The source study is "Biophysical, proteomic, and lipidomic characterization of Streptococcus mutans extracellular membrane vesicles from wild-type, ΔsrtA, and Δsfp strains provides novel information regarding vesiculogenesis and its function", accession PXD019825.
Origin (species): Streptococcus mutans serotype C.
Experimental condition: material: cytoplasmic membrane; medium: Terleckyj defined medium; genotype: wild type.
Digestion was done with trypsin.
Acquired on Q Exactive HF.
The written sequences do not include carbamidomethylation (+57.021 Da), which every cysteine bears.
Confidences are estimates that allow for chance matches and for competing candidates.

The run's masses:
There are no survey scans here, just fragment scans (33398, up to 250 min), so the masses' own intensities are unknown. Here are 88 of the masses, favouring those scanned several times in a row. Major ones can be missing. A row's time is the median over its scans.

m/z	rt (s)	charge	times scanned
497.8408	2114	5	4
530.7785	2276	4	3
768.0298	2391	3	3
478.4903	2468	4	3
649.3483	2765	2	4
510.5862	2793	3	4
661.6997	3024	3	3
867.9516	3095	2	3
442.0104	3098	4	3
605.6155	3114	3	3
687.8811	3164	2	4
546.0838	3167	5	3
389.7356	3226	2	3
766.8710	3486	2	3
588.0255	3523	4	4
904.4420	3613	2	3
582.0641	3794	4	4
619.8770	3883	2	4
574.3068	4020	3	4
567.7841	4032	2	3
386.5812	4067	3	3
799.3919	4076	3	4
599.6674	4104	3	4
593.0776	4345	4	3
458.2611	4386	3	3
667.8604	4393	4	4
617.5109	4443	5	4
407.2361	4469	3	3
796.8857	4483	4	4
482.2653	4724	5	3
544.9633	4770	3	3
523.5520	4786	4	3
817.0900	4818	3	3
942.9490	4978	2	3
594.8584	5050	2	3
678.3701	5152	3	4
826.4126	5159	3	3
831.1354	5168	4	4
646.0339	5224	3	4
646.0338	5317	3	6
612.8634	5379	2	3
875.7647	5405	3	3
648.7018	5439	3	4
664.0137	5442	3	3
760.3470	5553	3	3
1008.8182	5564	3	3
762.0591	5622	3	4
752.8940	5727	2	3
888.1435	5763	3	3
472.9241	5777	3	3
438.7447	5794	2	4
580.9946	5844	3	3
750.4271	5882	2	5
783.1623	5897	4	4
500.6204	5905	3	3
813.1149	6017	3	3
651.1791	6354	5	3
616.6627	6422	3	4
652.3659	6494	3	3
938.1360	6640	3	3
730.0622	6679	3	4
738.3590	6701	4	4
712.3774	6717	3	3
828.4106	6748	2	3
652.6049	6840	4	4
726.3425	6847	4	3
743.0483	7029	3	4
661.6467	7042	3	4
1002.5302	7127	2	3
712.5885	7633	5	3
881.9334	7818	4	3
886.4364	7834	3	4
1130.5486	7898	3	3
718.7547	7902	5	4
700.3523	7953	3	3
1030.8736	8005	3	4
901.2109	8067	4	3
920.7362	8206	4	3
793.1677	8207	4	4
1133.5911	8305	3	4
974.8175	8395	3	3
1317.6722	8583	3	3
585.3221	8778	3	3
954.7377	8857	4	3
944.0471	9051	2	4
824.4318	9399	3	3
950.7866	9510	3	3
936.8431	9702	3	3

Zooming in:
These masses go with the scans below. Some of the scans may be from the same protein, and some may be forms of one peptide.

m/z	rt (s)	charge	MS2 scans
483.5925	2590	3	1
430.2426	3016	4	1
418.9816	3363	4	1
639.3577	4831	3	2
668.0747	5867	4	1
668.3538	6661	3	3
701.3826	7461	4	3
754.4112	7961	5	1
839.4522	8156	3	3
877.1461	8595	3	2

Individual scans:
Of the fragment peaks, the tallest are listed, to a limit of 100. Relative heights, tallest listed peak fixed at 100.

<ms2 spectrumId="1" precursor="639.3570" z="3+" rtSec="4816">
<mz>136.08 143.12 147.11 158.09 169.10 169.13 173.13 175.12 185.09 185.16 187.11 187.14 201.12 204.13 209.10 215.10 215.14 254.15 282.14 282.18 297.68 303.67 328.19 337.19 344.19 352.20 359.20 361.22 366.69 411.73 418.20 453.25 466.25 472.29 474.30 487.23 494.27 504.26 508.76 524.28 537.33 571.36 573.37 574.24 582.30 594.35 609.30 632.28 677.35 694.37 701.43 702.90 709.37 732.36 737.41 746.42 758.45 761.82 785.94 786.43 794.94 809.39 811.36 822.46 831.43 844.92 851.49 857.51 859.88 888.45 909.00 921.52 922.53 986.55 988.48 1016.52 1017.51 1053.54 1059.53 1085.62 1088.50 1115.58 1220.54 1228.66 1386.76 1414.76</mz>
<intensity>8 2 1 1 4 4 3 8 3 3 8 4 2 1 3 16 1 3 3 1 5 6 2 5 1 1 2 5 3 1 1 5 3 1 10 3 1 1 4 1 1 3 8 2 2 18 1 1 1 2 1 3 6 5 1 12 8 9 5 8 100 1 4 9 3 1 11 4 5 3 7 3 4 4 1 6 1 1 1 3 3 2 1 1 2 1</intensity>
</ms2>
Annotation:
y1 +R: 175.12
y3 +SV: 361.22
y4 +I: 474.30
y5 +V: 573.37
y6 +Q: 701.43
y7 +G: 758.45
y8 +V: 857.51
y9 +E: 986.55
y10 +V: 1085.62
y12²⁺ +YR: 702.90
y13²⁺ +S: 746.42
y14²⁺ +P: 794.94
y15²⁺ +I: 851.49
y16²⁺ +D: 909.00
b2 +VD: 215.10
b3 +I: 328.19
b7: 831.43
b9 +VE: 1059.53
y1-NH3: 158.09
y3-NH3: 344.19
y13-H2O²⁺: 737.41
y14-H2O²⁺: 785.94
y14-NH3²⁺: 786.43
a2: 187.11
IS-CO internal: 173.13
PS internal: 185.09
IS internal: 201.12
PSYR internal: 504.26
PSYRVE internal: 732.36
immonium Y: 136.08
Proposed peptide: VDIPSYRVEVGQVISVR 99%
From: Small ribosomal subunit protein uS4 (rpsD, P59133)

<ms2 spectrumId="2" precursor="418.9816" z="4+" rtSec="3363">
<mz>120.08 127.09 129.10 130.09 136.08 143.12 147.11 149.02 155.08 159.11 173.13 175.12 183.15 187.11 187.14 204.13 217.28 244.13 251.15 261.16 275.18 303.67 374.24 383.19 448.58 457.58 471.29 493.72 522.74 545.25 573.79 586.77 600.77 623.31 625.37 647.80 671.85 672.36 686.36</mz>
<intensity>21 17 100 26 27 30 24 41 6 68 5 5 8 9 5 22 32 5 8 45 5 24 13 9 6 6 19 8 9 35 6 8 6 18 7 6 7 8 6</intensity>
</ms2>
Annotation: no assignments
Proposed peptide: unidentified

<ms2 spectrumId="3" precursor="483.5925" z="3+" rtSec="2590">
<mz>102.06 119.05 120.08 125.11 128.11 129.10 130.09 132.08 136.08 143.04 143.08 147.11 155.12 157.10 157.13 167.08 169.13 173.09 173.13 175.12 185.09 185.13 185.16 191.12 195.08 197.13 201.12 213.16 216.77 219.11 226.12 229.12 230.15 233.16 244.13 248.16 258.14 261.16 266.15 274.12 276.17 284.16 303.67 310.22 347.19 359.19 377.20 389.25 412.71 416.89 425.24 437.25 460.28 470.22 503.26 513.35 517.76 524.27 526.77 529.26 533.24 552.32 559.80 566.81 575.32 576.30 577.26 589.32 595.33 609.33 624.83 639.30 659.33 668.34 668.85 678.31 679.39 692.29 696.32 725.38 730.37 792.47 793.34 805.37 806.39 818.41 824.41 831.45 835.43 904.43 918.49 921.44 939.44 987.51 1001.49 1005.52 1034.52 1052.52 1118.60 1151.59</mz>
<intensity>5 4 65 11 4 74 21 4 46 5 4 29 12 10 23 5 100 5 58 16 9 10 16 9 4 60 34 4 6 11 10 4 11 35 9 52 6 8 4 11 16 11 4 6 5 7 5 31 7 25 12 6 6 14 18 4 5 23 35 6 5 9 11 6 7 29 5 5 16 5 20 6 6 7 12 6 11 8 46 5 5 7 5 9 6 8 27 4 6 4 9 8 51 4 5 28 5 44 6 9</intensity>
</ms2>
Annotation:
y1 +K: 147.11
y2 +T: 248.16
y3 +E: 377.20
y4 +F: 524.27
y5 +D: 639.30
y6 +G: 696.32
y7 +K: 824.41
y7²⁺: 412.71
y8 +D: 939.44
y8²⁺: 470.22
y9 +I: 1052.52
y9²⁺: 526.77
y10 +V: 1151.59
y10²⁺: 576.30
y11²⁺ +P: 624.83
y11³⁺: 416.89
y12²⁺ +S: 668.34
b2 +LS: 201.12
y1-H2O: 129.10
y1-NH3: 130.09
y2-H2O: 230.15
y3-H2O: 359.19
y6-H2O: 678.31
y8-H2O: 921.44
y9-H2O: 1034.52
y9-H2O²⁺: 517.76
y12-H2O²⁺: 659.33
a2: 173.13
SP-CO internal: 157.10
SP-H2O internal: 167.08
PV-CO internal: 169.13
SP internal: 185.09
VI-CO internal: 185.16
PV internal: 197.13
VI internal: 213.16
ID internal: 229.12
DK internal: 244.13
SPV-H2O internal: 266.15
SPV internal: 284.16
PVID internal: 425.24
immonium E: 102.06
immonium F: 120.08
Proposed peptide: LSPVIDKGDFETK 99%
From: Translation initiation factor IF-3 (infC, Q8DV22)
Probably co-isolated: KGMTDTALKTADSGYLTR, charge 4, m/z 483.00; its peaks: y1 175.12, y2 276.17, y3 389.25, b5 533.24, y5 609.33, b8 818.41

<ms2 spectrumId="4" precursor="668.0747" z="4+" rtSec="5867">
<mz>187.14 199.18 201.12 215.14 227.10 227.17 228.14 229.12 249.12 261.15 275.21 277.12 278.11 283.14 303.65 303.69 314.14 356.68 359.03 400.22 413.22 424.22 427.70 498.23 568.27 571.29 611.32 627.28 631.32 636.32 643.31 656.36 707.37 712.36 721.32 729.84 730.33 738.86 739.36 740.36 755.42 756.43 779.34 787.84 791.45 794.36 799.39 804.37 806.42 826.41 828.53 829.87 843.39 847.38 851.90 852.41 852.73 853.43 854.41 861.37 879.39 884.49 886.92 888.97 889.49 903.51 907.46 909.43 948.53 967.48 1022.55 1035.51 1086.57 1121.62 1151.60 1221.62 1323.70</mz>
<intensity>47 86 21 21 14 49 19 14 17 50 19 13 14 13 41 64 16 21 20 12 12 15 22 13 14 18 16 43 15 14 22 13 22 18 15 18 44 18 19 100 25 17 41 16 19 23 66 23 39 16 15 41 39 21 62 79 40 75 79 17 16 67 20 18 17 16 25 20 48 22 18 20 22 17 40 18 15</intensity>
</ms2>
Annotation:
y2 +NK: 261.15
y3 +Y: 424.22
y4 +F: 571.29
y6 +VE: 799.39
y14²⁺: 851.90
y21³⁺: 852.73
b5: 611.32
b6 +E: 740.36
b7 +I: 853.43
b8 +N: 967.48
b12²⁺: 729.84
b13²⁺ +E: 794.36
b14²⁺ +A: 829.87
y14-NH3²⁺: 843.39
b12-NH3²⁺: 721.32
a6: 712.36
PERD internal: 498.23
Proposed peptide: LPERDEINPEINEALVVEFYNK and a calcium ion in place of two protons (+37.947 Da), position not fixed by the fragments 90%
From: Small ribosomal subunit protein uS4 (rpsD, P59133)

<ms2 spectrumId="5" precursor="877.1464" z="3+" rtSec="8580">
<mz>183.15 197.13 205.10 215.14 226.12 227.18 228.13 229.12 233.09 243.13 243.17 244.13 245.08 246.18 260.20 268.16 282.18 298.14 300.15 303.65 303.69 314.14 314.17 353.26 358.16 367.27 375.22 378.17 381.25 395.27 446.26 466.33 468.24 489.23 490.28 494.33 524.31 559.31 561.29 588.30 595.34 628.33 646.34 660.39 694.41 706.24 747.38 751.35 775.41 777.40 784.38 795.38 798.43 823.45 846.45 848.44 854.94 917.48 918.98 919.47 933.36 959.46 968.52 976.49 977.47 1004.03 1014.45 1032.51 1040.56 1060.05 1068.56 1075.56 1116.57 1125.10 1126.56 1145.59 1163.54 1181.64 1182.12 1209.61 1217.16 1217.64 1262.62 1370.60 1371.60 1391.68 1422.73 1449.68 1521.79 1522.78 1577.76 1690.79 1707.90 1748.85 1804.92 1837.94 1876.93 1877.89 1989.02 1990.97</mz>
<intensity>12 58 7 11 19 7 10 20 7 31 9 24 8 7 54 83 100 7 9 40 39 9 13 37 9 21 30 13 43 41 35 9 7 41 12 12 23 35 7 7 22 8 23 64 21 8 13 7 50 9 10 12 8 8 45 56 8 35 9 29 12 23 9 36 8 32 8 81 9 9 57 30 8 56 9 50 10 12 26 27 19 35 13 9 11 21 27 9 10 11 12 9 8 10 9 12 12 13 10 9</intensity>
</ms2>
Annotation:
y2 +KL: 260.20
y3 +D: 375.22
y4 +A: 446.26
y5 +D: 561.29
y7 +SF: 795.38
y11: 1209.61
y13 +GR: 1422.73
y14 +V: 1521.79
y16 +SV: 1707.90
y17²⁺ +E: 918.98
y18²⁺ +V: 968.52
y19²⁺ +A: 1004.03
y20²⁺ +E: 1068.56
y21²⁺ +L: 1125.10
y22²⁺ +I: 1181.64
y23²⁺ +A: 1217.16
b2 +VP: 197.13
b3 +A: 268.16
b4 +I: 381.25
b5 +L: 494.33
b7 +EA: 694.41
y2-NH3: 243.17
y19-H2O: 1989.02
y21-NH3²⁺: 1116.57
a4: 353.26
PAI internal: 282.18
EAV internal: 300.15
LEA internal: 314.17
PAIL internal: 395.27
PAILE internal: 524.31
PAILEA internal: 595.34
Proposed peptide: VPAILEAVESVVGRPAFVSFDADKL 99%
From: Small ribosomal subunit protein uS4 (rpsD, P59133)

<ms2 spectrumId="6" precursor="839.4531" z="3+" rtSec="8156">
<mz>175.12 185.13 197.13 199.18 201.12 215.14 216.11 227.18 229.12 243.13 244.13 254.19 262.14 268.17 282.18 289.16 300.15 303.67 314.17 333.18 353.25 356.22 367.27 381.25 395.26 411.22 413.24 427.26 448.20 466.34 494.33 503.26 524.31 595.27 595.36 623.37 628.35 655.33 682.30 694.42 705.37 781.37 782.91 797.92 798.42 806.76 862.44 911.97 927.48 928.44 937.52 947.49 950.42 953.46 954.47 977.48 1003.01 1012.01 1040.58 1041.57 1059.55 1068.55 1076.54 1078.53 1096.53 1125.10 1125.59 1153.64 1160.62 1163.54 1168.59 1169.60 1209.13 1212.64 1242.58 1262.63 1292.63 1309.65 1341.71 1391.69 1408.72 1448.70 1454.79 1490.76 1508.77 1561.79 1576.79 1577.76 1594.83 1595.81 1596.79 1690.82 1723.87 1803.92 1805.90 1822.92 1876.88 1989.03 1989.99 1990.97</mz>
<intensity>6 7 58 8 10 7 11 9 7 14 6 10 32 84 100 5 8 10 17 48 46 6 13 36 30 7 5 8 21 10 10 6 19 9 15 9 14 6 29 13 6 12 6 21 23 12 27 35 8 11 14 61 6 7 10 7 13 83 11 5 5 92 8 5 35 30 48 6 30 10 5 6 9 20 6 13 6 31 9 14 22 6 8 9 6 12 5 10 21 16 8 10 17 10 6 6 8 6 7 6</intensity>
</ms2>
Relative to scan 5, the neutral mass is about 113.08 Da lighter. Shared peaks include scan 5's b2, b3, b4, b5 and b7. Shifted by that mass: scan 5's y3 to 262.14 (y2 here), y4 to 333.18 (y3 here), y5 to 448.20 (y4 here), y7 to 682.30 (y6 here), y11 to 1096.53 (y10 here).
Annotation:
y2 +DK: 262.14
y3 +A: 333.18
y4 +D: 448.20
y5 +F: 595.27
y6 +S: 682.30
y7 +V: 781.37
y8 +F: 928.44
y10 +PA: 1096.53
y12 +GR: 1309.65
y12²⁺: 655.33
y13 +V: 1408.72
y15 +SV: 1594.83
y15²⁺: 797.92
y16 +E: 1723.87
y16²⁺: 862.44
y17 +V: 1822.92
y17²⁺: 911.97
y18²⁺ +A: 947.49
y19²⁺ +E: 1012.01
y20²⁺ +L: 1068.55
y21²⁺ +I: 1125.10
y22²⁺ +A: 1160.62
y23²⁺ +P: 1209.13
b2 +VP: 197.13
b3 +A: 268.17
b4 +I: 381.25
b5 +L: 494.33
b6 +E: 623.37
b7 +A: 694.42
y2-H2O: 244.13
y10-H2O: 1078.53
y12-NH3: 1292.63
y13-NH3: 1391.69
y14-NH3: 1490.76
y17-NH3: 1805.90
y19-H2O²⁺: 1003.01
y20-H2O²⁺: 1059.55
a4: 353.25
a5: 466.34
AI internal: 185.13
IL-CO internal: 199.18
VE-CO internal: 201.12
LE-CO internal: 215.14
IL internal: 227.18
VE internal: 229.12
LE internal: 243.13
PAI internal: 282.18
EAV internal: 300.15
LEA internal: 314.17
ILE internal: 356.22
PAIL internal: 395.26
LEAV internal: 413.24
AILE internal: 427.26
PAILE internal: 524.31
y15²⁺ isotope: 798.42
y21²⁺ isotope: 1125.59
Proposed peptide: VPAILEAVESVVGRPAFVSFDADK 99%
From: Small ribosomal subunit protein uS4 (rpsD, P59133)

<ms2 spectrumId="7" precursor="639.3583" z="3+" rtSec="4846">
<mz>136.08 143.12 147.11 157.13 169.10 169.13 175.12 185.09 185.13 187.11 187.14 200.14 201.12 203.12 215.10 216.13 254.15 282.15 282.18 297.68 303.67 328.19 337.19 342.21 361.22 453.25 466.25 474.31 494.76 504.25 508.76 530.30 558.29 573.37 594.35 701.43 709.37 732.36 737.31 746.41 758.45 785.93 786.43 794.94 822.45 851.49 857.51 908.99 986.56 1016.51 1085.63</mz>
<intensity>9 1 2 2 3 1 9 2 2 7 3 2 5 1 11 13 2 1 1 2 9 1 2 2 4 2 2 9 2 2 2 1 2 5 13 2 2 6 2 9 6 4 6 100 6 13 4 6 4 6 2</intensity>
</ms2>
Same precursor as scan 1. The peaks in common include scan 1's y7, y8, y9, y10, y13²⁺, y14²⁺, y15²⁺ and y16²⁺.
Annotation:
y1 +R: 175.12
y3 +SV: 361.22
y4 +I: 474.31
y5 +V: 573.37
y6 +Q: 701.43
y7 +G: 758.45
y8 +V: 857.51
y9 +E: 986.56
y10 +V: 1085.63
y13²⁺ +SYR: 746.41
y14²⁺ +P: 794.94
y14³⁺: 530.30
y15²⁺ +I: 851.49
y16²⁺ +D: 908.99
b2 +VD: 215.10
b3 +I: 328.19
y6-H2O²⁺: 342.21
y14-H2O²⁺: 785.93
y14-NH3²⁺: 786.43
a2: 187.11
PS internal: 185.09
IS internal: 201.12
PSYRVE internal: 732.36
immonium Y: 136.08
Proposed peptide: VDIPSYRVEVGQVISVR 99%
From: Small ribosomal subunit protein uS4 (rpsD, P59133)

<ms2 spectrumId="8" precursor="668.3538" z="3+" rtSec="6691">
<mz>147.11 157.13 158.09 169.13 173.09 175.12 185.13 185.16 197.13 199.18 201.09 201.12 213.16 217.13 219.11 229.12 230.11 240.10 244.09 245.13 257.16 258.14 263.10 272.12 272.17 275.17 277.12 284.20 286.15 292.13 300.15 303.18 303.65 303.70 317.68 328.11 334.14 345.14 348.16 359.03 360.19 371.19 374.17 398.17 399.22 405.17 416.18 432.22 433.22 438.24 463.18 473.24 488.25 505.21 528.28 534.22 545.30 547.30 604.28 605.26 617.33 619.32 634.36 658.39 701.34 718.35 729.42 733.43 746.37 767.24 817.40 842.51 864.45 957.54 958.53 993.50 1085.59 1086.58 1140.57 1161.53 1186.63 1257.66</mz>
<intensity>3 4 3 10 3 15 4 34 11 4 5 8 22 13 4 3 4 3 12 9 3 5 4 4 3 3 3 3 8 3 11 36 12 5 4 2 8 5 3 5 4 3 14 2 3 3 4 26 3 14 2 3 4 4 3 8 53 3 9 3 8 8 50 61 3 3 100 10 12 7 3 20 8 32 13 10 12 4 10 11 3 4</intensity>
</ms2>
Annotation:
y1 +R: 175.12
y2 +Q: 303.18
y3 +E: 432.22
y4 +I: 545.30
y5 +I: 658.39
y6 +A: 729.42
y7 +I: 842.51
y8 +D: 957.54
y9 +Q: 1085.59
y10 +T: 1186.63
y11 +A: 1257.66
b2 +VL: 213.16
b3 +A: 284.20
b4 +D: 399.22
b6 +FA: 617.33
b7 +E: 746.37
b8 +A: 817.40
b11 +TQD: 1161.53
y1-NH3: 158.09
y2-NH3: 286.15
b5-H2O: 528.28
a2: 185.16
LA-CO internal: 157.13
AT internal: 173.09
LA internal: 185.13
AE internal: 201.09
DI-CO internal: 201.12
FA internal: 219.11
DI internal: 229.12
TQ internal: 230.11
QD internal: 244.09
DF internal: 263.10
AEA internal: 272.12
LAD internal: 300.15
ADF internal: 334.14
TQD internal: 345.14
FAE internal: 348.16
IEQ internal: 371.19
ADFA internal: 405.17
DFAE internal: 463.18
Proposed peptide: VLADFAEATQDIAIIEQR 99%
From: Translation initiation factor IF-3 (infC, Q8DV22)

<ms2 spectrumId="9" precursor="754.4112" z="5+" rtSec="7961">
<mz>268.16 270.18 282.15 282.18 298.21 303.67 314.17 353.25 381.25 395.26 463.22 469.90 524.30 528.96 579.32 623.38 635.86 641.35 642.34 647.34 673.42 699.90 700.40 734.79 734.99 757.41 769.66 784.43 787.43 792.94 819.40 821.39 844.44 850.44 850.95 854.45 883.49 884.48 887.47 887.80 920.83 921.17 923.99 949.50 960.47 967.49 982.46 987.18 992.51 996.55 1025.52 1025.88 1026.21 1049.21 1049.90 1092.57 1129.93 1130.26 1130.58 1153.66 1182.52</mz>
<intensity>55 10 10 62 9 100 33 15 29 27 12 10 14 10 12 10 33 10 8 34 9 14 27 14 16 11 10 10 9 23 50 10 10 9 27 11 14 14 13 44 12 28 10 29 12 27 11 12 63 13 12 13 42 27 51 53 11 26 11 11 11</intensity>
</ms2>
Relative to scan 6, this peptide measures about 1251.68 Da heavier. Recurring here: scan 6's b3, b4 and b6.
Annotation:
y10²⁺: 579.32
y11²⁺ +L: 635.86
y12²⁺ +K: 699.90
y13²⁺ +D: 757.41
y14²⁺ +A: 792.94
y14³⁺: 528.96
y15²⁺ +D: 850.44
y16²⁺ +F: 923.99
y17²⁺ +S: 967.49
y23³⁺: 854.45
y24³⁺ +V: 887.47
y26³⁺ +SV: 949.50
y27³⁺ +E: 992.51
y29³⁺ +AV: 1049.21
y31³⁺ +LE: 1129.93
b3 +VPA: 268.16
b4 +I: 381.25
b6 +LE: 623.38
y14-NH3²⁺: 784.43
a4: 353.25
PAI internal: 282.18
AIL internal: 298.21
LEA internal: 314.17
PAIL internal: 395.26
PAILE internal: 524.30
y31³⁺ isotope: 1130.26
Proposed peptide: VPAILEAVESVVGRPAFVSFDADKLEGSLTRLPER 90%
From: Small ribosomal subunit protein uS4 (rpsD, P59133)

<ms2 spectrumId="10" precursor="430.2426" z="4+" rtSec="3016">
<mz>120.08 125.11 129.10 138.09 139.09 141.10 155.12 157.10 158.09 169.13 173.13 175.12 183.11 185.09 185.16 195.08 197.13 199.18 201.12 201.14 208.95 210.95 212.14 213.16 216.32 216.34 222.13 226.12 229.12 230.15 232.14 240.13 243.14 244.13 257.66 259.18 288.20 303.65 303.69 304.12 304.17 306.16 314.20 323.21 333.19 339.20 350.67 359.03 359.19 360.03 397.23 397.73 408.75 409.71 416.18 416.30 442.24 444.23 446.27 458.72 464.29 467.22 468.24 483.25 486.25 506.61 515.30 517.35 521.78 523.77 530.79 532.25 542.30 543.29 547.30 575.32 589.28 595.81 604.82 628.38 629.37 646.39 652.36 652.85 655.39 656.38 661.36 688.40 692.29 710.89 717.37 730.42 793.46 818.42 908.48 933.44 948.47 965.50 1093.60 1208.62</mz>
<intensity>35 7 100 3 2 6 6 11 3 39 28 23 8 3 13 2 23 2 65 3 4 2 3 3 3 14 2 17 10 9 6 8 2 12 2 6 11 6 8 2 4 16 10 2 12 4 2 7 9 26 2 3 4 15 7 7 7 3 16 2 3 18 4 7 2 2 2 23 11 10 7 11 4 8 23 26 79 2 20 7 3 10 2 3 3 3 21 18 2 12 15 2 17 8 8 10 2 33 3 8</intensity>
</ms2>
Compared with scan 3, the neutral mass is about 269.19 Da heavier. Recurring here: scan 3's b2. Moved by the same mass: that scan's y1 to 416.30 (y3 here), y2 to 517.35 (y4 here), y3 to 646.39 (y5 here), y4 to 793.46 (y6 here), y5 to 908.48 (y7 here).
Annotation:
y1 +R: 175.12
y2 +L: 288.20
y3 +K: 416.30
y4 +T: 517.35
y4²⁺: 259.18
y5 +E: 646.39
y6 +F: 793.46
y6²⁺: 397.23
y7 +D: 908.48
y8 +G: 965.50
y8²⁺: 483.25
y9 +K: 1093.60
y9²⁺: 547.30
y10 +D: 1208.62
y10²⁺: 604.82
y11²⁺ +I: 661.36
y12²⁺ +V: 710.89
y13³⁺ +P: 506.61
b2 +LS: 201.12
y1-NH3: 158.09
y5-H2O: 628.38
y5-NH3: 629.37
y8-NH3: 948.47
y10-H2O²⁺: 595.81
y11-H2O²⁺: 652.36
y11-NH3²⁺: 652.85
b2-H2O: 183.11
a2: 173.13
ETK internal: 359.19
DKGD internal: 416.18
immonium F: 120.08
Proposed peptide: LSPVIDKGDFETKLR 99%
From: Translation initiation factor IF-3 (infC, Q8DV22)
Probably co-isolated: QKVGFLLDTKGPEMR, charge 4, m/z 430.49; its peaks: y2 306.16, y4 532.25, y5 589.28, y6 717.37, y7 818.42, y8 933.44

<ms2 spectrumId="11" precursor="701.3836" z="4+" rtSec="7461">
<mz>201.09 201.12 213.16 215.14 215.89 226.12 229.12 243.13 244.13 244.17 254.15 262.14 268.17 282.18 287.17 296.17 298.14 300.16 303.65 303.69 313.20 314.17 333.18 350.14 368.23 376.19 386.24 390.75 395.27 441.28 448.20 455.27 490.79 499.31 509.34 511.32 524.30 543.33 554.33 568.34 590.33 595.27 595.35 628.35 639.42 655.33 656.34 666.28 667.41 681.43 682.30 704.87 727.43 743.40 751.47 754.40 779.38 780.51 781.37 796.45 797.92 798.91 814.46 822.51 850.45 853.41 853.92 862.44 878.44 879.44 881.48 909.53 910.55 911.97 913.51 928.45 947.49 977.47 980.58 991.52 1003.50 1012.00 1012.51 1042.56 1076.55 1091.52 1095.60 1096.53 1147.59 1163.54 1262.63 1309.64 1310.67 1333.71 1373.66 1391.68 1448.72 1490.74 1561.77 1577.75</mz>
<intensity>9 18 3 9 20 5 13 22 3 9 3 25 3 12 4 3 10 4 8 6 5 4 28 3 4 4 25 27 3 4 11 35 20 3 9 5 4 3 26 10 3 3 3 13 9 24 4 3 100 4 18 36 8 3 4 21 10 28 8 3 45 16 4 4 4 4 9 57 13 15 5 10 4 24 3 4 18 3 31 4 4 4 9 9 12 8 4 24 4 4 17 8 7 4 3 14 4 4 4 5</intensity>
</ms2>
Against scan 6, the neutral mass is about 286.17 Da heavier. Shared peaks include that scan's y10, y12, y12²⁺, y15²⁺, y16²⁺, y17²⁺, y18²⁺ and y19²⁺. Shifted by that mass: scan 6's b3 to 554.33 (b6 here), b4 to 667.41 (b7 here), b5 to 780.51 (b8 here), b6 to 909.53 (b9 here), b7 to 980.58 (b10 here).
Annotation:
y2 +DK: 262.14
y3 +A: 333.18
y4 +D: 448.20
y5 +F: 595.27
y5²⁺: 298.14
y6 +S: 682.30
y7 +V: 781.37
y8 +F: 928.45
y10 +PA: 1096.53
y12 +GR: 1309.64
y12²⁺: 655.33
y13²⁺ +V: 704.87
y14²⁺ +V: 754.40
y15²⁺ +S: 797.92
y16²⁺ +E: 862.44
y17²⁺ +V: 911.97
y18²⁺ +A: 947.49
y19²⁺ +E: 1012.00
b3 +SAK: 287.17
b4 +V: 386.24
b6 +PA: 554.33
b7 +I: 667.41
b8 +L: 780.51
b8²⁺: 390.75
b9 +E: 909.53
b9²⁺: 455.27
b10 +A: 980.58
b10²⁺: 490.79
y2-H2O: 244.13
y13-NH3: 1391.68
y14-NH3: 1490.74
y16-NH3²⁺: 853.92
y19-NH3²⁺: 1003.50
b4-H2O: 368.23
b22-H2O²⁺: 1095.60
a7: 639.42
EA internal: 201.09
VE-CO internal: 201.12
LE-CO internal: 215.14
VE internal: 229.12
LE internal: 243.13
VPA internal: 268.17
PAI internal: 282.18
EAV internal: 300.16
VGR internal: 313.20
LEA internal: 314.17
SFD internal: 350.14
PAIL internal: 395.27
PAILE internal: 524.30
y19²⁺ isotope: 1012.51
Proposed peptide: SAKVPAILEAVESVVGRPAFVSFDADK 99%
From: Small ribosomal subunit protein uS4 (rpsD, P59133)

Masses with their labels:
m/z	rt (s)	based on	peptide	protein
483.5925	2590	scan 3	LSPVIDKGDFETK	infC
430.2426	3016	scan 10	LSPVIDKGDFETKLR	infC
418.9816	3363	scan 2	unlabelled	-
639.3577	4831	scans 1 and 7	VDIPSYRVEVGQVISVR	rpsD
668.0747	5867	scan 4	LPERDEINPEINEALVVEFYNK with a calcium ion in place of two protons (+37.947 Da); the site is not settled	rpsD
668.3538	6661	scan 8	VLADFAEATQDIAIIEQR	infC
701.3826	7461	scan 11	SAKVPAILEAVESVVGRPAFVSFDADK	rpsD
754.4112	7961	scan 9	VPAILEAVESVVGRPAFVSFDADKLEGSLTRLPER	rpsD
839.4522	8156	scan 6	VPAILEAVESVVGRPAFVSFDADK	rpsD
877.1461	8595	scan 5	VPAILEAVESVVGRPAFVSFDADKL	rpsD

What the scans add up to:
- Scans 1, 4, 5, 6, 7, 9 and 11: 6 peptides of Small ribosomal subunit protein uS4 (rpsD, P59133). These scans cover residues 127-143 and 146-201 of its 203 residues.
- Scans 3, 8 and 10: 3 peptides of Translation initiation factor IF-3 (infC, Q8DV22). These scans cover residues 94-108 and 140-157 of its 176 residues.